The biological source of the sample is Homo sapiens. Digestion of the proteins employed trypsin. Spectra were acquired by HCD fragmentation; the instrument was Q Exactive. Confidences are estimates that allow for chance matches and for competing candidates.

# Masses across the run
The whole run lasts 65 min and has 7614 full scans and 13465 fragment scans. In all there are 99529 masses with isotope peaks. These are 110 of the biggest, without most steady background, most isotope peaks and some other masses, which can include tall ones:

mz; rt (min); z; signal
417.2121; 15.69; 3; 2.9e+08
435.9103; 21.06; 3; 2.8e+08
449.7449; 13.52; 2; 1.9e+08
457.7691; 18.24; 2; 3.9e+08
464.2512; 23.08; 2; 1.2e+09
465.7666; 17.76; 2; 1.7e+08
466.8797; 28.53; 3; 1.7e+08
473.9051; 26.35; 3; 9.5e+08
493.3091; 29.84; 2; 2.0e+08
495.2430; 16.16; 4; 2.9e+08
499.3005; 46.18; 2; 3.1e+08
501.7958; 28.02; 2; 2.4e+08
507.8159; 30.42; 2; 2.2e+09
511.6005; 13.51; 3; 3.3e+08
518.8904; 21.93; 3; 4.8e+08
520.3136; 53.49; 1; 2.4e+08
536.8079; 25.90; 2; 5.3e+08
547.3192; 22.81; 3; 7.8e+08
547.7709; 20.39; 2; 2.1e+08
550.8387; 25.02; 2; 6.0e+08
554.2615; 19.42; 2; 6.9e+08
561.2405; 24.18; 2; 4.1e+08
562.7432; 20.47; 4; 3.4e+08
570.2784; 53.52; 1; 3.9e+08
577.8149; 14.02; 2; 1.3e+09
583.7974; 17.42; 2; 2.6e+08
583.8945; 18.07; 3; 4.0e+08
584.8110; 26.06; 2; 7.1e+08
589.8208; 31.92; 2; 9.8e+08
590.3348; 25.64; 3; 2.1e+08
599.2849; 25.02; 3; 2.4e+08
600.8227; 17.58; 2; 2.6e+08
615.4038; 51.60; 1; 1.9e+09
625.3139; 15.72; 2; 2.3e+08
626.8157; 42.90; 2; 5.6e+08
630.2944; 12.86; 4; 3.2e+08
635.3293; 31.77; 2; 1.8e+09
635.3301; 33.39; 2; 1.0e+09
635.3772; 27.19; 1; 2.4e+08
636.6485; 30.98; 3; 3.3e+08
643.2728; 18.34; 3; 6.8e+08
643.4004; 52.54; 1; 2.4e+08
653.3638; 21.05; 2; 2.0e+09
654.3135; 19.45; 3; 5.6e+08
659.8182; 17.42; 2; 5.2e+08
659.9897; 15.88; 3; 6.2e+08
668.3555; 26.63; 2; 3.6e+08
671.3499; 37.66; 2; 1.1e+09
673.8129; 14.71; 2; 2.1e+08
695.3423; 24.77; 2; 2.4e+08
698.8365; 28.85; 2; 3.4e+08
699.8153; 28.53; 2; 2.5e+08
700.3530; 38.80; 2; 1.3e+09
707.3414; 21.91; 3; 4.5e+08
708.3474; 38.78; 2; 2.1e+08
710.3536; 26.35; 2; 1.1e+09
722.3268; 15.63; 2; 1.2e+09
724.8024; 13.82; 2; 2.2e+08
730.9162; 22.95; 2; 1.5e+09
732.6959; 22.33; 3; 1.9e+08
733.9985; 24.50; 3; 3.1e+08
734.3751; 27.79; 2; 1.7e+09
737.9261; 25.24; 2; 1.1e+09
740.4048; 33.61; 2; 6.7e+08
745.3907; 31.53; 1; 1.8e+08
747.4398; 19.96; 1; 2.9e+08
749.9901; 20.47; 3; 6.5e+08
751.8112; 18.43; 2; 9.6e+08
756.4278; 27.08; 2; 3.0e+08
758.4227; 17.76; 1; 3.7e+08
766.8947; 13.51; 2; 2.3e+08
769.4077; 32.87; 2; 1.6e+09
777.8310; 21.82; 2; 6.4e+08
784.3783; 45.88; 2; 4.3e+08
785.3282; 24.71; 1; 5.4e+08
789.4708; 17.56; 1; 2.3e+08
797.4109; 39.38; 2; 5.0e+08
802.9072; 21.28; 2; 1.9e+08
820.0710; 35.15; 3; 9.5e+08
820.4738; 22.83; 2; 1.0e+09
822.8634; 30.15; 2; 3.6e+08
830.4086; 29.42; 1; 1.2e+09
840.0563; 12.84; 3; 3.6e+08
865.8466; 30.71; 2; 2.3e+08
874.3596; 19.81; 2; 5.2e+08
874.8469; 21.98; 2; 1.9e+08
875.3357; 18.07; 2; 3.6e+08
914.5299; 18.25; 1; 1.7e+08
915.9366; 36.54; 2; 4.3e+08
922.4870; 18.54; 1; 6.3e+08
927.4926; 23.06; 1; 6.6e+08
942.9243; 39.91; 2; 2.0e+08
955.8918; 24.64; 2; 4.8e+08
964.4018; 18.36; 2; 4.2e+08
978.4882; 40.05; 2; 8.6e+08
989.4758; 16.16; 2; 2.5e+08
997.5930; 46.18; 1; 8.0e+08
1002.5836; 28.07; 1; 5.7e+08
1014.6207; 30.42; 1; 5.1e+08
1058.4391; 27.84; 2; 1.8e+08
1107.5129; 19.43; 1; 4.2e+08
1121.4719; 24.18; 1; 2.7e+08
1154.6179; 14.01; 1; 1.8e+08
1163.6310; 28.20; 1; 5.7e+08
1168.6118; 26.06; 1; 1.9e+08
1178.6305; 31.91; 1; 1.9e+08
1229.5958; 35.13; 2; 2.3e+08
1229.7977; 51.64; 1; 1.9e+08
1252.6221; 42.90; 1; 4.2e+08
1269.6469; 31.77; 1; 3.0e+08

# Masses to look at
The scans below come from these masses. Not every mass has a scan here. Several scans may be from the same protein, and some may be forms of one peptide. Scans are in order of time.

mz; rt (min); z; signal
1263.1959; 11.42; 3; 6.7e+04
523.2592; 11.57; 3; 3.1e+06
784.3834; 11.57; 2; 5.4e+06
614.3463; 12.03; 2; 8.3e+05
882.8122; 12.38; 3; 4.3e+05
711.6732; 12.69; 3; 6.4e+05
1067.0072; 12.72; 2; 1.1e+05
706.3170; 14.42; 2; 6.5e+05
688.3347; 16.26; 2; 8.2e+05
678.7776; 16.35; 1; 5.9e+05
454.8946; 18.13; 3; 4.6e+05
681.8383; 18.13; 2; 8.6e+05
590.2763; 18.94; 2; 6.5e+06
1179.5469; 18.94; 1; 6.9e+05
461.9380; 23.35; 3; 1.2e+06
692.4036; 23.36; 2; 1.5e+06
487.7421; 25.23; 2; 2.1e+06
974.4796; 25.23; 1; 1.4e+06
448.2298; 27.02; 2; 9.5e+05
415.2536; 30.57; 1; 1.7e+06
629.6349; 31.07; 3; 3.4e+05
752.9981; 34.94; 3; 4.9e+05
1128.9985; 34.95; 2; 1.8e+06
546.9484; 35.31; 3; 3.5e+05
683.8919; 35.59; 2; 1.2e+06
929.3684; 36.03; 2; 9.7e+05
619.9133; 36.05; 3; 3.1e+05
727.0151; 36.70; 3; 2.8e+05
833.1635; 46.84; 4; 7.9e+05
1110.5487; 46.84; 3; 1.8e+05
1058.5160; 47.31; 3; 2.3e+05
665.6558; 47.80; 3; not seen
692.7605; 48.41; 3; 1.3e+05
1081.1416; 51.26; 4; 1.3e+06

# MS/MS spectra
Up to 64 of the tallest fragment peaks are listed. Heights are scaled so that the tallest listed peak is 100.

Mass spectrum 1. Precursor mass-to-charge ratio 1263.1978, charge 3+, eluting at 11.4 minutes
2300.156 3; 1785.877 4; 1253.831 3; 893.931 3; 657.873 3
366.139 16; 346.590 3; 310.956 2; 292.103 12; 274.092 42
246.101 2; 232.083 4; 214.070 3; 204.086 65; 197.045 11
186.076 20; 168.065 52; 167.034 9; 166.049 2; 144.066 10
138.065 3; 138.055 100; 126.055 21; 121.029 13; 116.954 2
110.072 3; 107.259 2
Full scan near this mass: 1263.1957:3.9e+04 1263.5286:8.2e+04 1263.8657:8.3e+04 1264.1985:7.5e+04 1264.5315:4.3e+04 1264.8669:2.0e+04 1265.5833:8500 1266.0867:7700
Matched peaks: -
Candidates: unassigned

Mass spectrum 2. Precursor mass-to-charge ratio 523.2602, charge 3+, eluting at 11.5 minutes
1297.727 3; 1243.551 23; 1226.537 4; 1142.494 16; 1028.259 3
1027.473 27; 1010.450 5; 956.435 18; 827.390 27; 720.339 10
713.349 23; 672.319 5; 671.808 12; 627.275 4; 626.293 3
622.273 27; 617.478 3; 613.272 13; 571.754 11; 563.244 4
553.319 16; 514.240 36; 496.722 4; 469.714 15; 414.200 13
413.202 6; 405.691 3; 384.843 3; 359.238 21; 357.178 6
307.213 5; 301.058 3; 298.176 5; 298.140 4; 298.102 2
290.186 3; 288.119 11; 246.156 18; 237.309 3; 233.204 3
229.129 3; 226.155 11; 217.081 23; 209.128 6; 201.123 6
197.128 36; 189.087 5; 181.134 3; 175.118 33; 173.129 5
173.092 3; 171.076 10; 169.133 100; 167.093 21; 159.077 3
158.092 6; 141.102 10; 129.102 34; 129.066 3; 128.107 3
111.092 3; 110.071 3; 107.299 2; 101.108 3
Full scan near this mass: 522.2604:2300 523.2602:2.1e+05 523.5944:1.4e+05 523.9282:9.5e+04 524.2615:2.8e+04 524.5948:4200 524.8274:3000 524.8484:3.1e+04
Matched peaks: 101.108 a1; 110.071 H immonium; 158.092 y1-NH3; 169.133 int. PV-CO; 173.129 int. VT-CO; 175.118 y1; 189.087 int. TD-CO; 197.128 int. PV; 201.123 int. VT; 209.128 b2-NH3; 217.081 int. TD; 226.155 b2; 229.129 y2-NH3; 246.156 y2; 288.119 int. TDA; 298.176 int. PVT; 307.213 b3-H2O; 357.178 y5^2; 359.238 y3; 405.691 y6-NH3^2; 413.202 int. PVTD; 414.200 y6^2; 469.714 y7-H2O^2; 514.240 y8^2; 553.319 y4; 563.244 y9-NH3^2; 571.754 y9^2; 613.272 y10-H2O^2; 622.273 y10^2; 671.808 y11^2; 713.349 y5; 720.339 y12^2; 827.390 y6; 956.435 y7; 1010.450 y8-NH3; 1027.473 y8; 1142.494 y9; 1243.551 y10
Candidates:
#1 KPVTDAENC[+57.0215]H[+57.0215]LAR, probability 0.90

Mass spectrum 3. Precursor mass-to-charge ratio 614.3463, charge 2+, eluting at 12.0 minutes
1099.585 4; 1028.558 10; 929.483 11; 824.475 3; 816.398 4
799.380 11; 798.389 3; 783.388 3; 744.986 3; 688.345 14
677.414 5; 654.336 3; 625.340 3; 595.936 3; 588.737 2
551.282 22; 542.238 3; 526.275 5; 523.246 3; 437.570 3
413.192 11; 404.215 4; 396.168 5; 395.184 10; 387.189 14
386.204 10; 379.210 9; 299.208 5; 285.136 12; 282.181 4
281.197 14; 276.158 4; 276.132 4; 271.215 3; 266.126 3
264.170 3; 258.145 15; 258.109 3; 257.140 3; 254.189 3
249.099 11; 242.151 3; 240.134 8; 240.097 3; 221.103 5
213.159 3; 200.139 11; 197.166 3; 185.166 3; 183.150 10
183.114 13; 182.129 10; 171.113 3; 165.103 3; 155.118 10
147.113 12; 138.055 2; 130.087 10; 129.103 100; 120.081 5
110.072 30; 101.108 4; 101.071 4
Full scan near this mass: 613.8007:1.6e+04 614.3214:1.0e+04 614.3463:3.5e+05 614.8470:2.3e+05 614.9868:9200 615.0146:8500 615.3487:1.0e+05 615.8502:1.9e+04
Matched peaks: 101.071 Q immonium; 101.108 a1; 110.072 H immonium; 120.081 F immonium; 129.103 y1-H2O; 130.087 y1-NH3; 147.113 y1; 171.113 int. AV; 182.129 b2-H2O; 183.114 b2-NH3; 185.166 int. VI-CO; 200.139 b2; 213.159 int. VI; 240.097 int. QE-H2O; 242.151 int. IQ; 257.140 int. HF-CO; 258.109 int. QE; 258.145 y2-H2O; 266.126 int. QH; 271.215 a3; 276.132 int. FQ; 276.158 y2; 281.197 b3-H2O; 282.181 b3-NH3; 285.136 int. HF; 299.208 b3; 379.210 int. IQH; 386.204 y3-H2O; 387.189 y3-NH3; 404.215 y3; 413.192 int. QHF; 526.275 int. IQHF; 542.238 int. HFQE; 551.282 y4; 677.414 b6; 688.345 y5; 798.389 y6-H2O; 799.380 y6-NH3; 816.398 y6; 824.475 b7; 929.483 y7; 1028.558 y8; 1099.585 y9
Candidates:
#1 KAVIQHFQEK, probability 0.99
Source protein: Amyloid-beta precursor protein (APP, P05067)

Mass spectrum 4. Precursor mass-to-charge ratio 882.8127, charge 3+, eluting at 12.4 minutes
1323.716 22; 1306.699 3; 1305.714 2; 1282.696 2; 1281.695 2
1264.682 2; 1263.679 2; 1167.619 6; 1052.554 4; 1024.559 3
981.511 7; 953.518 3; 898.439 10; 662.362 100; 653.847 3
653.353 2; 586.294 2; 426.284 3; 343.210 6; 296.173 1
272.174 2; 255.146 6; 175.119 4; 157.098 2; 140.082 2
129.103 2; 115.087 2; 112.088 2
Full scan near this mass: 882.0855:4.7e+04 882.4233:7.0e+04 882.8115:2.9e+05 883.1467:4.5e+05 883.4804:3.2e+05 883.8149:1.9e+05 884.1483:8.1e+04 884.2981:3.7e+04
Matched peaks: -
Candidates: not identified

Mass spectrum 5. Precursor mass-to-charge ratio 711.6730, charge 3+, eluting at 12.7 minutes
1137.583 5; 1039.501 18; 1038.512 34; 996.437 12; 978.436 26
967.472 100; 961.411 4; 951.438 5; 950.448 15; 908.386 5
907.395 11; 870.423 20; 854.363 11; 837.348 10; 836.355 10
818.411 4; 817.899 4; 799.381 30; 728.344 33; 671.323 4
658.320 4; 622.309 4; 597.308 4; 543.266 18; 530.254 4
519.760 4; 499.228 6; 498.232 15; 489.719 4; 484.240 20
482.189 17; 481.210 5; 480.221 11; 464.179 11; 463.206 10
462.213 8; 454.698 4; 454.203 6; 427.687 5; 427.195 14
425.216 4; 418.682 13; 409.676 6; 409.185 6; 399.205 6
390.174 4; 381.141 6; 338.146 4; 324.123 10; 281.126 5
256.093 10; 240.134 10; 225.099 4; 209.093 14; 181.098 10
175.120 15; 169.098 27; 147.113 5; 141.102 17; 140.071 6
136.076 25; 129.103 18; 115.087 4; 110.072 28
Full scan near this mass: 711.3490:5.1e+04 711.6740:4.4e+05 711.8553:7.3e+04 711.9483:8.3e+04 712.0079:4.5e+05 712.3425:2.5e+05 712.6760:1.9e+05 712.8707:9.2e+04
Matched peaks: 110.072 H immonium; 141.102 int. AP-CO; 169.098 int. AP; 175.120 y1; 209.093 b2-NH3; 225.099 int. SH; 240.134 int. APA; 324.123 b3-NH3; 381.141 b4-NH3; 399.205 y3; 425.216 int. PAAGQ; 427.195 y9-NH3^2; 481.210 b5-H2O; 482.189 b5-NH3; 484.240 y10^2; 519.760 y11^2; 543.266 y5; 671.323 y6; 728.344 y7; 799.381 y8; 817.899 y19^2; 836.355 b10-H2O; 837.348 b10-NH3; 854.363 b10; 870.423 y9; 907.395 b11-H2O; 908.386 b11-NH3; 950.448 y10-NH3; 967.472 y10; 978.436 b12-H2O; 996.437 b12; 1038.512 y11; 1137.583 y12
Candidates:
#1 QPDGTPGGSGAAVAPAAGQGSHSR, probability 0.99
Source protein: Polypeptide N-acetylgalactosaminyltransferase 10 (GALNT10, Q86SR1)

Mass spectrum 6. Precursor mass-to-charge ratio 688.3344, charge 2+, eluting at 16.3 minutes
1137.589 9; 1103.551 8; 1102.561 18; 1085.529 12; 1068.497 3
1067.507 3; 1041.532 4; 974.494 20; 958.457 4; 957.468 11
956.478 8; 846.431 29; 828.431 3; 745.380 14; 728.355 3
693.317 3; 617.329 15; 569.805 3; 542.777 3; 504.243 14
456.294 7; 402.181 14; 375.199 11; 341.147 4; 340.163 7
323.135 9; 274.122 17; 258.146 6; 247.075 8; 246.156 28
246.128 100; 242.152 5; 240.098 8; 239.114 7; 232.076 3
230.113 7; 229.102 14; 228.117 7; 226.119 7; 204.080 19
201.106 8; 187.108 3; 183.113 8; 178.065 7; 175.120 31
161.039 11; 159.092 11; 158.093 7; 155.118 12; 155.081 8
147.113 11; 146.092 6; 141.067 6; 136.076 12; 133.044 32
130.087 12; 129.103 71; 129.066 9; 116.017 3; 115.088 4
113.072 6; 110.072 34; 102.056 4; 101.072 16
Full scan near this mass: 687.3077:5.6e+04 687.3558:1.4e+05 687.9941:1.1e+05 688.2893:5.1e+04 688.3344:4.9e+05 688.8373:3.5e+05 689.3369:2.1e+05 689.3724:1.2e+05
Matched peaks: 101.072 Q immonium; 102.056 E immonium; 133.044 a1; 158.093 y1-NH3; 175.120 y1; 230.113 int. QT; 242.152 int. LQ; 246.128 a2; 246.156 y2; 274.122 b2; 375.199 y3; 402.181 b3; 504.243 y4; 542.777 y9-H2O^2; 617.329 y5; 728.355 y6-NH3; 745.380 y6; 828.431 y7-H2O; 846.431 y7; 956.478 y8-H2O; 957.468 y8-NH3; 974.494 y8; 1085.529 y9-NH3; 1102.561 y9
Candidates:
#1 C[+57.0215]LQQTQIEEAR, probability 0.99
Source protein: Agrin (AGRN, O00468)

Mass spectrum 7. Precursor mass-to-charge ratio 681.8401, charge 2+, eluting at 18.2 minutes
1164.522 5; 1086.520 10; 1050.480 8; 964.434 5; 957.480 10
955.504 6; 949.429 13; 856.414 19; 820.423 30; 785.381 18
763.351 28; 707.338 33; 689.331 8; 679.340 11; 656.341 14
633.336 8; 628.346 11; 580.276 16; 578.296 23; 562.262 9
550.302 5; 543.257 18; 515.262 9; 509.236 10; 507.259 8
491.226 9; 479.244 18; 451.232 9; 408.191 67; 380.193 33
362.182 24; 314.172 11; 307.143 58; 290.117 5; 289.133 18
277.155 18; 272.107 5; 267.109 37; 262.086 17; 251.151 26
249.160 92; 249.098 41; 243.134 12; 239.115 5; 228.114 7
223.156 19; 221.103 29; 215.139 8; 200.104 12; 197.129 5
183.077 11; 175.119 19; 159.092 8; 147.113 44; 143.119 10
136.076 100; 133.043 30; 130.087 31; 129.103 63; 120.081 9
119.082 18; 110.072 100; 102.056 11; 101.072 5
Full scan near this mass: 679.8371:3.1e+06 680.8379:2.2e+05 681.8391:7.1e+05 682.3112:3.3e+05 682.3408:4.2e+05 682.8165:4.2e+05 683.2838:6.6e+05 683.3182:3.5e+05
Matched peaks: 102.056 E immonium; 110.072 H immonium; 129.103 y1-H2O; 130.087 y1-NH3; 133.043 C(cam) immonium; 136.076 Y immonium; 147.113 y1; 215.139 int. IE-CO; 223.156 int. HL-CO; 239.115 int. EH-CO; 243.134 int. IE; 249.098 int. EH-H2O; 249.160 a2; 251.151 int. HL; 262.086 int. TC[+57.0215]; 267.109 int. EH; 277.155 b2; 289.133 y2-H2O; 290.117 y2-NH3; 307.143 y2; 314.172 int. LEA; 362.182 int. IEH-H2O; 380.193 int. IEH; 408.191 y3; 451.232 int. HLEA; 479.244 y8^2; 507.259 y4; 509.236 int. EHLE; 515.262 a4; 543.257 b4; 578.296 y5; 628.346 a5; 656.341 b5; 689.331 y6-H2O; 707.338 y6; 785.381 b6; 820.423 y7; 856.414 b7; 957.480 y8; 1086.520 y9
Candidates:
#1 YIEHLEAVTC[+57.0215]K, probability 0.99
Source protein: Amphiregulin (AREG, P15514)

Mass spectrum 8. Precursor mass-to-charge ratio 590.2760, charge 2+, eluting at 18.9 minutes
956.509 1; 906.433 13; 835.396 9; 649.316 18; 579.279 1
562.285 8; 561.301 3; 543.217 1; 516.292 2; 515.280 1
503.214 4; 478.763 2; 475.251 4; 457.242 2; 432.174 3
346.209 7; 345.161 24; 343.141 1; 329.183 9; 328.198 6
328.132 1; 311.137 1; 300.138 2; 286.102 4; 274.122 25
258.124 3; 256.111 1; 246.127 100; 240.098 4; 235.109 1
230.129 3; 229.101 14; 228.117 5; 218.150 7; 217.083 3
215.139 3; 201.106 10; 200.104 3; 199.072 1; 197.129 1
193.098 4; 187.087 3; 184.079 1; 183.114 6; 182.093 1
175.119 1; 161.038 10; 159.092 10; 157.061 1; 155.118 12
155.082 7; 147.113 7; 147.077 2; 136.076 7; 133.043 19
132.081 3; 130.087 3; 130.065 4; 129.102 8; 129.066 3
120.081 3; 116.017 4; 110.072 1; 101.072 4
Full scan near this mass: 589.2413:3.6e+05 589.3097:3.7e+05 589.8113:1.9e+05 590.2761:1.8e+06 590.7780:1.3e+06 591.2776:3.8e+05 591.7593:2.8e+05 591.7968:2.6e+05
Matched peaks: 101.072 Q immonium; 129.102 y1-H2O; 130.087 y1-NH3; 133.043 a1; 147.113 y1; 159.092 W immonium; 199.072 int. SE-H2O; 200.104 int. QA; 217.083 int. SE; 218.150 y2; 230.129 int. AW-CO; 246.127 a2; 256.111 b2-H2O; 258.124 int. AW; 274.122 b2; 328.198 y3-H2O; 329.183 y3-NH3; 345.161 b3; 346.209 y3; 432.174 int. SSEQ; 457.242 y4-H2O; 475.251 y4; 562.285 y5; 649.316 y6; 835.396 y7; 906.433 y8
Candidates:
#1 C[+57.0215]LAWSSEQAK, probability 0.99

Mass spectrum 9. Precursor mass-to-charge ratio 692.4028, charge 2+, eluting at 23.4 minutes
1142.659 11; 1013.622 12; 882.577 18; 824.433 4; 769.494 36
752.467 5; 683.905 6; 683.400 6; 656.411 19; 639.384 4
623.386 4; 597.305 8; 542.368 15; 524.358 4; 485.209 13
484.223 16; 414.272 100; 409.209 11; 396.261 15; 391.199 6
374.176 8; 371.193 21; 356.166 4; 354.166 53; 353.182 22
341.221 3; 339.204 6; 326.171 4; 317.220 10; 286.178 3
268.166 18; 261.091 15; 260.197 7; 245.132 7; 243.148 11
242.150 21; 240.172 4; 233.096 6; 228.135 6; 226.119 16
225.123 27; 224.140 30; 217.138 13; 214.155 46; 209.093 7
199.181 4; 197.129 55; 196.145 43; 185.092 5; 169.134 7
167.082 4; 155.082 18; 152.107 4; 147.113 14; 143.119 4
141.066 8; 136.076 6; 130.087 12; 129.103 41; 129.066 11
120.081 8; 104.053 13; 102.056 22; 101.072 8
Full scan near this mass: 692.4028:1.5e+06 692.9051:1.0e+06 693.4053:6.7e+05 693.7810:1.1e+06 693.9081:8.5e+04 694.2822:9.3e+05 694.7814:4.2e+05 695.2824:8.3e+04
Matched peaks: 101.072 a1; 102.056 E immonium; 104.053 M immonium; 129.103 y1-H2O; 130.087 y1-NH3; 147.113 y1; 155.082 int. PG; 214.155 a2; 217.138 int. MI-CO; 224.140 b2-H2O; 225.123 b2-NH3; 228.135 int. LN; 233.096 int. EM-CO; 242.150 b2; 243.148 int. NK; 245.132 int. MI; 260.197 y2; 261.091 int. EM; 268.166 int. PGL; 317.220 y3; 341.221 int. ILN; 353.182 b3-H2O; 354.166 b3-NH3; 356.166 int. LEM-H2O; 371.193 b3; 374.176 int. LEM; 396.261 y4-H2O; 414.272 y4; 484.223 b4-H2O; 485.209 b4-NH3; 542.368 y5; 597.305 b5-H2O; 639.384 y6-NH3; 656.411 y6; 683.400 parent-H2O^2; 683.905 parent-H2O^2 13C; 752.467 y7-NH3; 769.494 y7; 824.433 b7-H2O; 882.577 y8; 1013.622 y9; 1142.659 y10
Candidates:
#1 QLEMILNKPGLK, probability 0.99
Source protein: Aldo-keto reductase family 1 member C1 (AKR1C1, Q04828) (or a close relative)

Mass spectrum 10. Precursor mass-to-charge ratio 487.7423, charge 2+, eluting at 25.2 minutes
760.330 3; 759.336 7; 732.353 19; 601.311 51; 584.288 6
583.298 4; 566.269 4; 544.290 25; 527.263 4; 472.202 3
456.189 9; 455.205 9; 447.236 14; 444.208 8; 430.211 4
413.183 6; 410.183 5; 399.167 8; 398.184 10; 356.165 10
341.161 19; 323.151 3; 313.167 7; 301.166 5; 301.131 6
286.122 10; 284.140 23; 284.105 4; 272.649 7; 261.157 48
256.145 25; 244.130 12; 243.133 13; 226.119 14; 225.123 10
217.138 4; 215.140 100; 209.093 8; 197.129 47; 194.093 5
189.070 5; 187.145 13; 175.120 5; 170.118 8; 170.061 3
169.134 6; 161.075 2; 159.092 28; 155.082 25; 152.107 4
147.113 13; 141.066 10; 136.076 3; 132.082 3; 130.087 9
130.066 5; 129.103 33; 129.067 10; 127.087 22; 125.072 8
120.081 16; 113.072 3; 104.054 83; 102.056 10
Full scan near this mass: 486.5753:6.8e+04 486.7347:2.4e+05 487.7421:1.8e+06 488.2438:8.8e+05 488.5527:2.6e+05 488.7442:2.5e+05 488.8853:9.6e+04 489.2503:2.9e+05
Matched peaks: 102.056 a1; 104.054 M immonium; 127.087 int. GP-CO; 129.103 y1-H2O; 130.087 y1-NH3; 147.113 y1; 155.082 int. GP; 159.092 W immonium; 161.075 int. MG-CO; 189.070 int. MG; 215.140 a2; 225.123 b2-H2O; 243.133 b2; 244.130 y2-NH3; 256.145 int. PW-CO; 261.157 y2; 272.649 y4^2; 284.140 int. PW; 286.122 int. MGP; 301.131 int. WN; 341.161 int. GPW; 356.165 b3-H2O; 398.184 int. PWN; 413.183 b4-H2O; 430.211 y3-NH3; 447.236 y3; 455.205 int. GPWN; 472.202 int. MGPW; 527.263 y4-NH3; 544.290 y4; 584.288 y5-NH3; 601.311 y5; 732.353 y6
Candidates:
#1 ELMGPWNK, probability 0.99
Source protein: Plasminogen activator inhibitor 1 (SERPINE1, P05121)

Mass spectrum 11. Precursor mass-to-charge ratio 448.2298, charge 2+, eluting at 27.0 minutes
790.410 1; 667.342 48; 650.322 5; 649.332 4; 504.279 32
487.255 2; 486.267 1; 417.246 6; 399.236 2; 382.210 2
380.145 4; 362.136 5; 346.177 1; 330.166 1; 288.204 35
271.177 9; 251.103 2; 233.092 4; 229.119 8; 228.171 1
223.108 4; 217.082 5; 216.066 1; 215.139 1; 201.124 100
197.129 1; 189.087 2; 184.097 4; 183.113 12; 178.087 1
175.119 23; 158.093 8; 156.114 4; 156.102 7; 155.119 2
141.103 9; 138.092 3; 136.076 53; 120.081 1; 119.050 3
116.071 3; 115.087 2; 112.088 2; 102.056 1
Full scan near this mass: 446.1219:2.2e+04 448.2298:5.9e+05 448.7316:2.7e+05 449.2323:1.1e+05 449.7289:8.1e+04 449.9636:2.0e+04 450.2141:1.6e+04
Matched peaks: 102.056 E immonium; 112.088 R-NH3 immonium; 136.076 Y immonium; 158.093 y1-NH3; 175.119 y1; 189.087 int. SE-CO; 201.124 a2; 217.082 int. SE; 223.108 int. YS-CO; 229.119 b2; 233.092 int. YS-H2O; 251.103 int. YS; 271.177 y2-NH3; 288.204 y2; 330.166 int. SEL; 362.136 int. YSE-H2O; 380.145 int. YSE; 399.236 y3-H2O; 417.246 y3; 486.267 y4-H2O; 487.255 y4-NH3; 504.279 y4; 649.332 y5-H2O; 650.322 y5-NH3; 667.342 y5
Candidates:
#1 DLYSELR, probability 0.99
Source protein: Glypican-1 (GPC1, P35052)

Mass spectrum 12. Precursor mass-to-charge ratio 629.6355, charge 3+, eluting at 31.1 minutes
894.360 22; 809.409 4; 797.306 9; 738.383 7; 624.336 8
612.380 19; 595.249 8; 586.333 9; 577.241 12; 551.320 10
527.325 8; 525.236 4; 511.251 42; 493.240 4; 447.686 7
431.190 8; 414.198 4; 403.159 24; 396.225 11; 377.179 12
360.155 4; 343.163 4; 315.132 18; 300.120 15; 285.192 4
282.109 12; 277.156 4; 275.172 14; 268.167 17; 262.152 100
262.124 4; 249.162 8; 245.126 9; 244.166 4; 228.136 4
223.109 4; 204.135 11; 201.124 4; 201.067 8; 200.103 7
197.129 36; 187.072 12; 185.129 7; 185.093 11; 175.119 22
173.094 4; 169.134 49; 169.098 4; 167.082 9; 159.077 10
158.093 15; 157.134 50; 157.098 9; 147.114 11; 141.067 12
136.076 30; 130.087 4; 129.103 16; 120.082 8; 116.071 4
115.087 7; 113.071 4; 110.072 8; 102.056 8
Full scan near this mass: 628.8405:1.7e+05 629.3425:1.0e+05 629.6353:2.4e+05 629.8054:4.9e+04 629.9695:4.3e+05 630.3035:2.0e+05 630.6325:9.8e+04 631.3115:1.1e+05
Matched peaks: -
Candidates: not identified

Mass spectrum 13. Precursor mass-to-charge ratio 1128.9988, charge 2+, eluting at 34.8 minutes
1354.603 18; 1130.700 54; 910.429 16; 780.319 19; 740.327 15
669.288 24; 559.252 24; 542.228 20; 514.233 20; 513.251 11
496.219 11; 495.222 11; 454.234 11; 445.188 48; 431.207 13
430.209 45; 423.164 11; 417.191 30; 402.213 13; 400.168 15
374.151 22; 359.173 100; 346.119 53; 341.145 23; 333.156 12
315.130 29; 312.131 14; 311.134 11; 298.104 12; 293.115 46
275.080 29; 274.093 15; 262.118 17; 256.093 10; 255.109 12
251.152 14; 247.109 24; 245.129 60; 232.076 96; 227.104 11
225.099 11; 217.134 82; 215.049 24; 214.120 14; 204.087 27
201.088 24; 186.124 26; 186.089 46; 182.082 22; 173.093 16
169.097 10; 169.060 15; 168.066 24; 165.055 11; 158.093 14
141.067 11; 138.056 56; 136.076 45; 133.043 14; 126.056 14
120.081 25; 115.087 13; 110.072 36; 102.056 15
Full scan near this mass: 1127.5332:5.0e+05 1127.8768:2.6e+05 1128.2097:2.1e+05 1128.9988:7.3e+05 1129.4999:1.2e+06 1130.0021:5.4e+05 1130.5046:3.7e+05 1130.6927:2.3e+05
Matched peaks: 102.056 E immonium; 110.072 H immonium; 120.081 F immonium; 133.043 C(cam) immonium; 136.076 Y immonium; 182.082 y1; 232.076 b2; 293.115 y2-H2O; 312.131 int. SSH; 315.130 int. NAE; 333.156 int. FNA; 346.119 b3; 359.173 int. PFN; 374.151 int. C[+57.0215]NV; 417.191 a4; 430.209 int. PFNA; 445.188 b4; 495.222 int. HLED; 559.252 int. PFNAE; 740.327 y6; 1354.603 b12
Candidates:
#1 AC[+57.0215]NVLQSSHLEDYPFNAEY, probability 0.90
Source protein: Aldo-keto reductase family 1 member B10 (AKR1B10, O60218)

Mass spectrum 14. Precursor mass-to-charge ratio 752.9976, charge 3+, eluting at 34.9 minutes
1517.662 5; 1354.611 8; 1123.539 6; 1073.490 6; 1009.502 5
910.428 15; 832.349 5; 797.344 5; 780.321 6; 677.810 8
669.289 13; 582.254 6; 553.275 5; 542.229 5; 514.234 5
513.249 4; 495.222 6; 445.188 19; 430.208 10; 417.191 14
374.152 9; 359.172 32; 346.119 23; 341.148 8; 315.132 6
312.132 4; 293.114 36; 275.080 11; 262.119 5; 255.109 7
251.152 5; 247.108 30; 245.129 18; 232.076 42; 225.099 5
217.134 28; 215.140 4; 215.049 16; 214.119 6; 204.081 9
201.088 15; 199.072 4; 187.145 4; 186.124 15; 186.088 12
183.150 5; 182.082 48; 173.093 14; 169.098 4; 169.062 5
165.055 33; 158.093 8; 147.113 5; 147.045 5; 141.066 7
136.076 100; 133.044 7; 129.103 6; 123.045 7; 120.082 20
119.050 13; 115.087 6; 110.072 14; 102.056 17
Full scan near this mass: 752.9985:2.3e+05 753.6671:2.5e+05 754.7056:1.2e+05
The same neutral mass as scan 13, at another charge and at about the same time. The peaks in common include scan 13's b2, b3, b4, b12 and y1.
Matched peaks: 102.056 E immonium; 110.072 H immonium; 120.082 F immonium; 133.044 C(cam) immonium; 136.076 Y immonium; 158.093 int. NA-CO; 173.093 int. AE-CO; 182.082 y1; 186.088 int. NA; 186.124 int. NV-CO; 201.088 int. AE; 204.081 a2; 214.119 int. NV; 217.134 int. PF-CO; 225.099 int. SH; 232.076 b2; 245.129 int. PF; 251.152 int. HL; 262.119 int. FN; 275.080 int. C[+57.0215]N; 293.114 y2-H2O; 312.132 int. SSH; 315.132 int. NAE; 346.119 b3; 359.172 int. PFN; 374.152 int. C[+57.0215]NV; 417.191 a4; 430.208 int. PFNA; 445.188 b4; 495.222 int. HLED; 677.810 b12^2; 1354.611 b12; 1517.662 b13
Candidates:
#1 AC[+57.0215]NVLQSSHLEDYPFNAEY, probability 0.90
Source protein: Aldo-keto reductase family 1 member B10 (AKR1B10, O60218)

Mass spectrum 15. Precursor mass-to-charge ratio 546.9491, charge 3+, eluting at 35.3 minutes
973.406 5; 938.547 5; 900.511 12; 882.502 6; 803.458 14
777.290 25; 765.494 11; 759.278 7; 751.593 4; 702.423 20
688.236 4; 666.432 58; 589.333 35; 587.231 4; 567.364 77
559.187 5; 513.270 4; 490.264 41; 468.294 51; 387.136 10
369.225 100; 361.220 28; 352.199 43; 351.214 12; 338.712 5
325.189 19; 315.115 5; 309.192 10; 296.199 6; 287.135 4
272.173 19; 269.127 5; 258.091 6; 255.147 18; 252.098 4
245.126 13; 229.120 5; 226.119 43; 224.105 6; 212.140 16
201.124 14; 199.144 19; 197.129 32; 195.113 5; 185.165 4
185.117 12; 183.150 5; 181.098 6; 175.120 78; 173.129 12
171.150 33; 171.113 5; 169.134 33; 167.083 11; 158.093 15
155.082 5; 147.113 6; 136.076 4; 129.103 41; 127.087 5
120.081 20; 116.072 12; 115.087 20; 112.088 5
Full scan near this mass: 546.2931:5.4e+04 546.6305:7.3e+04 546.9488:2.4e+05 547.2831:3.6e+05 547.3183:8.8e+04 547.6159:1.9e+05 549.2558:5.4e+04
Matched peaks: 112.088 R-NH3 immonium; 120.081 F immonium; 127.087 int. GP-CO; 155.082 int. GP; 158.093 y1-NH3; 169.134 int. PV-CO; 171.150 int. VV-CO; 175.120 y1; 185.117 y3^2; 195.113 int. PP; 197.129 int. PV; 199.144 int. VV; 252.098 b3-H2O; 255.147 y2-NH3; 258.091 int. PC[+57.0215]; 272.173 y2; 296.199 int. PVV; 315.115 int. GPC[+57.0215]; 351.214 y3-H2O; 352.199 y3-NH3; 369.225 y3; 387.136 int. PC[+57.0215]E; 468.294 y4; 559.187 b5; 567.364 y5; 666.432 y6; 688.236 b6-H2O; 759.278 b7-H2O; 765.494 y7; 777.290 b7; 973.406 b9
Candidates:
#1 DGPC[+57.0215]EFAPVVVVPPR, probability 0.99
Source protein: Insulin-like growth factor-binding protein-like 1 (IGFBPL1, Q8WX77)

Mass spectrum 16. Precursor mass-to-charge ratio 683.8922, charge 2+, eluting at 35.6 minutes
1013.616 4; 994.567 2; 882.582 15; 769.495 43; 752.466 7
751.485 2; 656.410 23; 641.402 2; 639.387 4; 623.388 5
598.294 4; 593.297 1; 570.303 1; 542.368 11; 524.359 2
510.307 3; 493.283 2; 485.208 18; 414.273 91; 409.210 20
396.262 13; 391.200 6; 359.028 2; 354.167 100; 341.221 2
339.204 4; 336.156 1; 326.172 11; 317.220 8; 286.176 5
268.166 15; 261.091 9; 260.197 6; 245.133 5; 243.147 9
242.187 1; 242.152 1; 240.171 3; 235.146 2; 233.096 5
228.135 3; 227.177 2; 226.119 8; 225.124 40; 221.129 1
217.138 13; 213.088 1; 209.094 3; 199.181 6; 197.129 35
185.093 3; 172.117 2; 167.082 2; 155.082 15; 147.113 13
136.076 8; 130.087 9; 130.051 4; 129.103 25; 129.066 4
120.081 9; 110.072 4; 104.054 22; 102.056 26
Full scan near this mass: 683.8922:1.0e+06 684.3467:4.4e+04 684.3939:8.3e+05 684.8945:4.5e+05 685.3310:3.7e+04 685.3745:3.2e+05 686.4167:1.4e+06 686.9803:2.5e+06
Relative to scan 9, the neutral mass is about 17.02 Da lighter. Recurring here: that scan's y2, y3, y4, y5, y6, y7, y8 and y9. Shifted by that mass: scan 9's b2 to 225.124, b3 to 354.167.
Matched peaks: 102.056 E immonium; 104.054 M immonium; 129.103 y1-H2O; 130.087 y1-NH3; 147.113 y1; 155.082 int. PG; 197.129 a2; 199.181 int. IL-CO; 217.138 int. MI-CO; 225.124 b2; 227.177 int. IL; 228.135 int. LN; 233.096 int. EM-CO; 242.187 y2-H2O; 243.147 int. NK; 245.133 int. MI; 260.197 y2; 261.091 int. EM; 268.166 int. PGL; 317.220 y3; 326.172 a3; 336.156 b3-H2O; 341.221 int. ILN; 354.167 b3; 396.262 y4-H2O; 414.273 y4; 485.208 b4; 542.368 y5; 598.294 b5; 639.387 y6-NH3; 656.410 y6; 752.466 y7-NH3; 769.495 y7; 882.582 y8; 1013.616 y9
Candidates:
#1 [-17.0265]-QLEMILNKPGLK, probability 0.99
Source protein: Aldo-keto reductase family 1 member C1 (AKR1C1, Q04828) (or a close relative)

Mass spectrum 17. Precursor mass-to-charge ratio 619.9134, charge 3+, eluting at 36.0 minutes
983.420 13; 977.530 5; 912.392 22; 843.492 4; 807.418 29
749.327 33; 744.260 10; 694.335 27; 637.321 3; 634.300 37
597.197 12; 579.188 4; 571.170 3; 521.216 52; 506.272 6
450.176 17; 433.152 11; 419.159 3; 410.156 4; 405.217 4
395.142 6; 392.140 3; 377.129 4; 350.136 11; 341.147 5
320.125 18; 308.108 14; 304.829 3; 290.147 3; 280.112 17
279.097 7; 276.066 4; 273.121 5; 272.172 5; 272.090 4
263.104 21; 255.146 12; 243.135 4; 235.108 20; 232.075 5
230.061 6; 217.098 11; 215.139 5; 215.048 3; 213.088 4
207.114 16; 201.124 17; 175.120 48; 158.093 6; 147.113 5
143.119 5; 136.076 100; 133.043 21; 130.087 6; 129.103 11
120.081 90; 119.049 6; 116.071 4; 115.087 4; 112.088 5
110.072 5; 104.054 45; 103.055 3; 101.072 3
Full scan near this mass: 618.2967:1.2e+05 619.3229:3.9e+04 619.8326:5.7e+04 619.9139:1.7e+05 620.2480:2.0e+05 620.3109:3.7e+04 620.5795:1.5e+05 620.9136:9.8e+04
Matched peaks: 104.054 M immonium; 112.088 R-NH3 immonium; 120.081 F immonium; 133.043 a1; 136.076 Y immonium; 158.093 y1-NH3; 175.120 y1; 207.114 int. FS-CO; 217.098 int. FS-H2O; 232.075 int. AC[+57.0215]; 235.108 int. FS; 273.121 y2-NH3; 276.066 int. C[+57.0215]D; 279.097 int. YD; 280.112 a2; 290.147 y2; 308.108 b2; 350.136 int. SDF; 377.129 b3-H2O; 395.142 b3; 433.152 y3-NH3; 450.176 y3; 521.216 y4; 579.188 b5-H2O; 597.197 b5; 634.300 y5; 749.327 y6; 912.392 y7; 983.420 y8
Candidates:
#1 C[+57.0215]FSSDFMAYDIAC[+57.0215]DR, probability 0.99
Source protein: Attractin (ATRN, O75882)
Looks chimeric with: FDGILGMAYPR, charge 2, m/z 620.31; its peaks: 263.104 b2; 272.172 y2; 320.125 b3; 506.272 y4; 694.335 y6; 807.418 y7; 977.530 y9

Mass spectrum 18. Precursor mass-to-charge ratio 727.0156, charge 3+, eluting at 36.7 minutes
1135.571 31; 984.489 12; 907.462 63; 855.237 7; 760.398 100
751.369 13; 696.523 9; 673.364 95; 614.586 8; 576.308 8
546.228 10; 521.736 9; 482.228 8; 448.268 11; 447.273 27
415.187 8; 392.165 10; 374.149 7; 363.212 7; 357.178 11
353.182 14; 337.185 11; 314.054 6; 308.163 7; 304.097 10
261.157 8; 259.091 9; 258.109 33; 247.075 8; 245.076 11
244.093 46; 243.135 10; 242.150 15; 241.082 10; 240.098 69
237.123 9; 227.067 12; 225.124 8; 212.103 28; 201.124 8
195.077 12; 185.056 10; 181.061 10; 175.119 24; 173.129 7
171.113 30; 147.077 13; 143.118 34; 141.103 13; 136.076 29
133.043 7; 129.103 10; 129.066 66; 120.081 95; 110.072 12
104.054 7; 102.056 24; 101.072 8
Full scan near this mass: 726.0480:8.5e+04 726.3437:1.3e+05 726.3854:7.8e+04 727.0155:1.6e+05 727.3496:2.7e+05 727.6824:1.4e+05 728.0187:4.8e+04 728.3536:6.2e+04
Matched peaks: 101.072 Q immonium; 102.056 a1; 104.054 M immonium; 120.081 F immonium; 143.118 int. GL-CO; 171.113 int. GL; 175.119 y1; 225.124 int. LE-H2O; 227.067 int. ED-H2O; 240.098 b2-H2O; 241.082 b2-NH3; 242.150 int. QL; 243.135 int. LE; 244.093 int. QD; 245.076 int. ED; 247.075 int. DM; 258.109 b2; 304.097 int. DMG; 337.185 y5^2; 353.182 b3-H2O; 357.178 int. LQD; 447.273 y3; 482.228 b4-NH3; 576.308 y4; 673.364 y5; 760.398 y6; 907.462 y7; 1135.571 y9
Candidates:
#1 EQLQDMGLEDLFSPEK[+57.0215]SR, probability 0.40
#2 other, probability 0.60

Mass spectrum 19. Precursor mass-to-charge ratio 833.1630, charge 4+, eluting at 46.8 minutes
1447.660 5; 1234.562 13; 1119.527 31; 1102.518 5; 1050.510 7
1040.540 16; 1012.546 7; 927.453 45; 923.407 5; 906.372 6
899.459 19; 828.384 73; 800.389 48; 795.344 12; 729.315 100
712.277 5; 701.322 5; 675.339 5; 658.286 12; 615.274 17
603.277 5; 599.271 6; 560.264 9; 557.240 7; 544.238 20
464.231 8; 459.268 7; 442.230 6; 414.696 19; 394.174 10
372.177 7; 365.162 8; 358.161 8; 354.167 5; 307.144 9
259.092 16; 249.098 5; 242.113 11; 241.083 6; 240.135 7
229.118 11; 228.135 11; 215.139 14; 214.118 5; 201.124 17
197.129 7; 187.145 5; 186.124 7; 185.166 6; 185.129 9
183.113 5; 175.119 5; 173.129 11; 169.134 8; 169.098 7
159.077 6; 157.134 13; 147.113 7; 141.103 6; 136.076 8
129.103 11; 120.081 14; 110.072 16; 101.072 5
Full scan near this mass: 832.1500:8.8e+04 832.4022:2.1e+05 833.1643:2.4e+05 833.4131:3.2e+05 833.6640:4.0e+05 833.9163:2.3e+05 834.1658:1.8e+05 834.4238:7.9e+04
Matched peaks: 101.072 Q immonium; 110.072 H immonium; 129.103 y1-H2O; 136.076 Y immonium; 147.113 y1; 159.077 int. TG; 169.134 int. PV-CO; 173.129 int. TV-CO; 183.113 int. TV-H2O; 186.124 int. NV-CO; 187.145 int. LT-CO; 197.129 int. PV; 201.124 int. TV; 214.118 int. NV; 215.139 int. LT; 228.135 int. LN; 229.118 int. VE; 241.083 int. EE-H2O; 259.092 int. EE; 307.144 y2; 354.167 int. EEI-H2O; 358.161 int. VEE; 365.162 b6^2; 372.177 int. EEI; 394.174 y3; 414.696 b7^2; 442.230 int. LNVD; 464.231 b8^2; 544.238 b4; 557.240 y4; 560.264 y9^2; 615.274 b5; 658.286 y5; 701.322 a6; 729.315 b6; 795.344 y6; 800.389 a7; 828.384 b7; 899.459 a8; 906.372 y7-NH3; 923.407 y7; 927.453 b8; 1012.546 a9; 1040.540 b9; 1119.527 y9; 1234.562 y10; 1447.660 y12
Candidates:
#1 REEEANVVLTGTVEEILNVDPVQHTYSC[+57.0215]K, probability 0.99
Source protein: Agrin (AGRN, O00468)

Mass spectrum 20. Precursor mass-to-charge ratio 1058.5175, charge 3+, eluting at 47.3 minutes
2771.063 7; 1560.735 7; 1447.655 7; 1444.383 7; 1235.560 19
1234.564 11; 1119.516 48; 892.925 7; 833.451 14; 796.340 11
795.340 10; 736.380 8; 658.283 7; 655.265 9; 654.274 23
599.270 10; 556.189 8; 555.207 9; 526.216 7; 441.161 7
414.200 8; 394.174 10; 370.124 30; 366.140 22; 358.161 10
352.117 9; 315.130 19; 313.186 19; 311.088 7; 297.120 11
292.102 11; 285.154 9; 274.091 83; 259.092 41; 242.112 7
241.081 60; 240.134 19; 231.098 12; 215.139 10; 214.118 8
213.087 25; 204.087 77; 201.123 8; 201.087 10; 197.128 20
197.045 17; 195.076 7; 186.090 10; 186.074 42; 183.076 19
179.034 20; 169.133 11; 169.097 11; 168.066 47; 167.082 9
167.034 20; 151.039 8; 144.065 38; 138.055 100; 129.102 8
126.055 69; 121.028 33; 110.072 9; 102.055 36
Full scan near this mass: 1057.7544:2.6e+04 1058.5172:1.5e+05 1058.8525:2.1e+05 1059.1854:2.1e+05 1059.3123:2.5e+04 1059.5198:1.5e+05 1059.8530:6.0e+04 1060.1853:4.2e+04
Relative to scan 19, this peptide measures about 156.09 Da lighter. Recurring here: scan 19's y3, y5, y6, y9 and y12.
Matched peaks: 102.055 a1; 110.072 H immonium; 129.102 y1-H2O; 231.098 a2; 241.081 b2-H2O; 259.092 b2; 285.154 int. ANV; 297.120 int. EAN-H2O; 313.186 int. NVV; 315.130 int. EAN; 358.161 int. VEE; 370.124 b3-H2O; 394.174 y3; 441.161 b4-H2O; 555.207 b5-H2O; 556.189 b5-NH3; 654.274 b6-H2O; 658.283 y5; 795.340 y6; 892.925 y15-H2O^2; 1119.516 y9; 1447.655 y12; 1560.735 y13
Candidates:
#1 EEEANVVLTGTVEEILNVDPVQHTYSC[+57.0215]K, probability 0.90
Source protein: Agrin (AGRN, O00468)

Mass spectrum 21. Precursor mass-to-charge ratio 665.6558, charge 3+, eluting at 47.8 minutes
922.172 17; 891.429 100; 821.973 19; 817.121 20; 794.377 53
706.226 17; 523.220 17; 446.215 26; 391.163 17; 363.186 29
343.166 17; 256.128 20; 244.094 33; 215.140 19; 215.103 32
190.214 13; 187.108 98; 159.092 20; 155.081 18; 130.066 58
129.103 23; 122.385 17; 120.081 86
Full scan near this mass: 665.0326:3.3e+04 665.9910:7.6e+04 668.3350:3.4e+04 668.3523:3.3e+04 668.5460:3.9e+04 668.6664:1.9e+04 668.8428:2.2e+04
Matched peaks: 120.081 F immonium; 129.103 y1-H2O; 130.066 y2-NH3^2; 155.081 int. PG; 159.092 W immonium; 187.108 a2; 215.103 b2; 215.140 int. TL; 244.094 int. QD; 256.128 int. PGT; 343.166 b3; 363.186 y3; 391.163 int. QDF; 446.215 y8^2; 523.220 y4; 794.377 y7; 891.429 y8
Candidates:
#1 DVQDFWISLPGTLC[+57.0215]SEK, probability 0.90
Source protein: Glypican-1 (GPC1, P35052)

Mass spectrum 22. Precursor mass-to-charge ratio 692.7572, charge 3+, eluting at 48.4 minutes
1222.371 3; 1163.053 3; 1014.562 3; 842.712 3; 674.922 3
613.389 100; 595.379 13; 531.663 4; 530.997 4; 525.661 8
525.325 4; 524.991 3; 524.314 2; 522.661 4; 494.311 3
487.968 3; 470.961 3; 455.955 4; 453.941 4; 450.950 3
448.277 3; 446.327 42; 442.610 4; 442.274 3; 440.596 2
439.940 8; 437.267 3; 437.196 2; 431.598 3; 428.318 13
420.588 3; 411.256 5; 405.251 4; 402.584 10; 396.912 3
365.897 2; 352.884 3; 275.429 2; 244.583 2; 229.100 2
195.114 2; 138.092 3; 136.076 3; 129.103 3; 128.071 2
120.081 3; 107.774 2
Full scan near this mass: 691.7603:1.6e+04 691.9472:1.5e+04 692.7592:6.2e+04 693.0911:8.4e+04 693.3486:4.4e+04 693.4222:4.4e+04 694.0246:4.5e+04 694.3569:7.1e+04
Matched peaks: -
Candidates: unknown

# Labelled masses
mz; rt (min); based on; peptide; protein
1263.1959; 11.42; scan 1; not assigned; -
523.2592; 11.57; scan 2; KPVTDAENC[+57.0215]H[+57.0215]LAR; -
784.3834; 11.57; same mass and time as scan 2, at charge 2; KPVTDAENC[+57.0215]H[+57.0215]LAR; -
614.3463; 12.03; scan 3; KAVIQHFQEK; APP
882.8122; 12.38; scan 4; not assigned; -
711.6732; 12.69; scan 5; QPDGTPGGSGAAVAPAAGQGSHSR; GALNT10
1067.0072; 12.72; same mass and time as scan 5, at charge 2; QPDGTPGGSGAAVAPAAGQGSHSR; GALNT10
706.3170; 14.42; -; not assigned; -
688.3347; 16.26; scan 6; C[+57.0215]LQQTQIEEAR; AGRN
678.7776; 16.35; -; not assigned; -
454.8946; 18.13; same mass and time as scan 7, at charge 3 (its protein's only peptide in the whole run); YIEHLEAVTC[+57.0215]K; AREG (rests on one peptide)
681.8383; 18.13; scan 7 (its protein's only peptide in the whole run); YIEHLEAVTC[+57.0215]K; AREG (rests on one peptide)
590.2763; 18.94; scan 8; C[+57.0215]LAWSSEQAK; -
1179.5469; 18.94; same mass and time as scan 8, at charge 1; C[+57.0215]LAWSSEQAK; -
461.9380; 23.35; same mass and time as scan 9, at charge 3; QLEMILNKPGLK; AKR1C1 (or a close relative)
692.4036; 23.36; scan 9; QLEMILNKPGLK; AKR1C1 (or a close relative)
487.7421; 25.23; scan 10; ELMGPWNK; SERPINE1
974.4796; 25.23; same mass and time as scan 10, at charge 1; ELMGPWNK; SERPINE1
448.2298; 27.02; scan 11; DLYSELR; GPC1
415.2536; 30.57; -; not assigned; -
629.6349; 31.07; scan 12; not assigned; -
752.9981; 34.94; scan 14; AC[+57.0215]NVLQSSHLEDYPFNAEY; AKR1B10
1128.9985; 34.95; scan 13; AC[+57.0215]NVLQSSHLEDYPFNAEY; AKR1B10
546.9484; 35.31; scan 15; DGPC[+57.0215]EFAPVVVVPPR; IGFBPL1
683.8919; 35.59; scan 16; [-17.0265]-QLEMILNKPGLK; AKR1C1 (or a close relative)
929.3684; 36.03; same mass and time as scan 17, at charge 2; C[+57.0215]FSSDFMAYDIAC[+57.0215]DR; ATRN
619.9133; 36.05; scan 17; C[+57.0215]FSSDFMAYDIAC[+57.0215]DR; ATRN
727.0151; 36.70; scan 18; EQLQDMGLEDLFSPEK[+57.0215]SR (only a guess); -
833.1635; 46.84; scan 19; REEEANVVLTGTVEEILNVDPVQHTYSC[+57.0215]K; AGRN
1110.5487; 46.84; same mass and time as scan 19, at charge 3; REEEANVVLTGTVEEILNVDPVQHTYSC[+57.0215]K; AGRN
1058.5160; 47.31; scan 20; EEEANVVLTGTVEEILNVDPVQHTYSC[+57.0215]K; AGRN
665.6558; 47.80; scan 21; DVQDFWISLPGTLC[+57.0215]SEK; GPC1
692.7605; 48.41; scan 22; not assigned; -
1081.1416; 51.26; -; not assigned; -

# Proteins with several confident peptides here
- Scans 6, 19 and 20: 3 peptides of Agrin (AGRN, O00468). These scans cover residues 39-67 and 650-660 of its 2068 residues.
- Scans 11 and 21: 2 peptides of Glypican-1 (GPC1, P35052). These scans cover residues 143-149 and 388-404 of its 558 residues.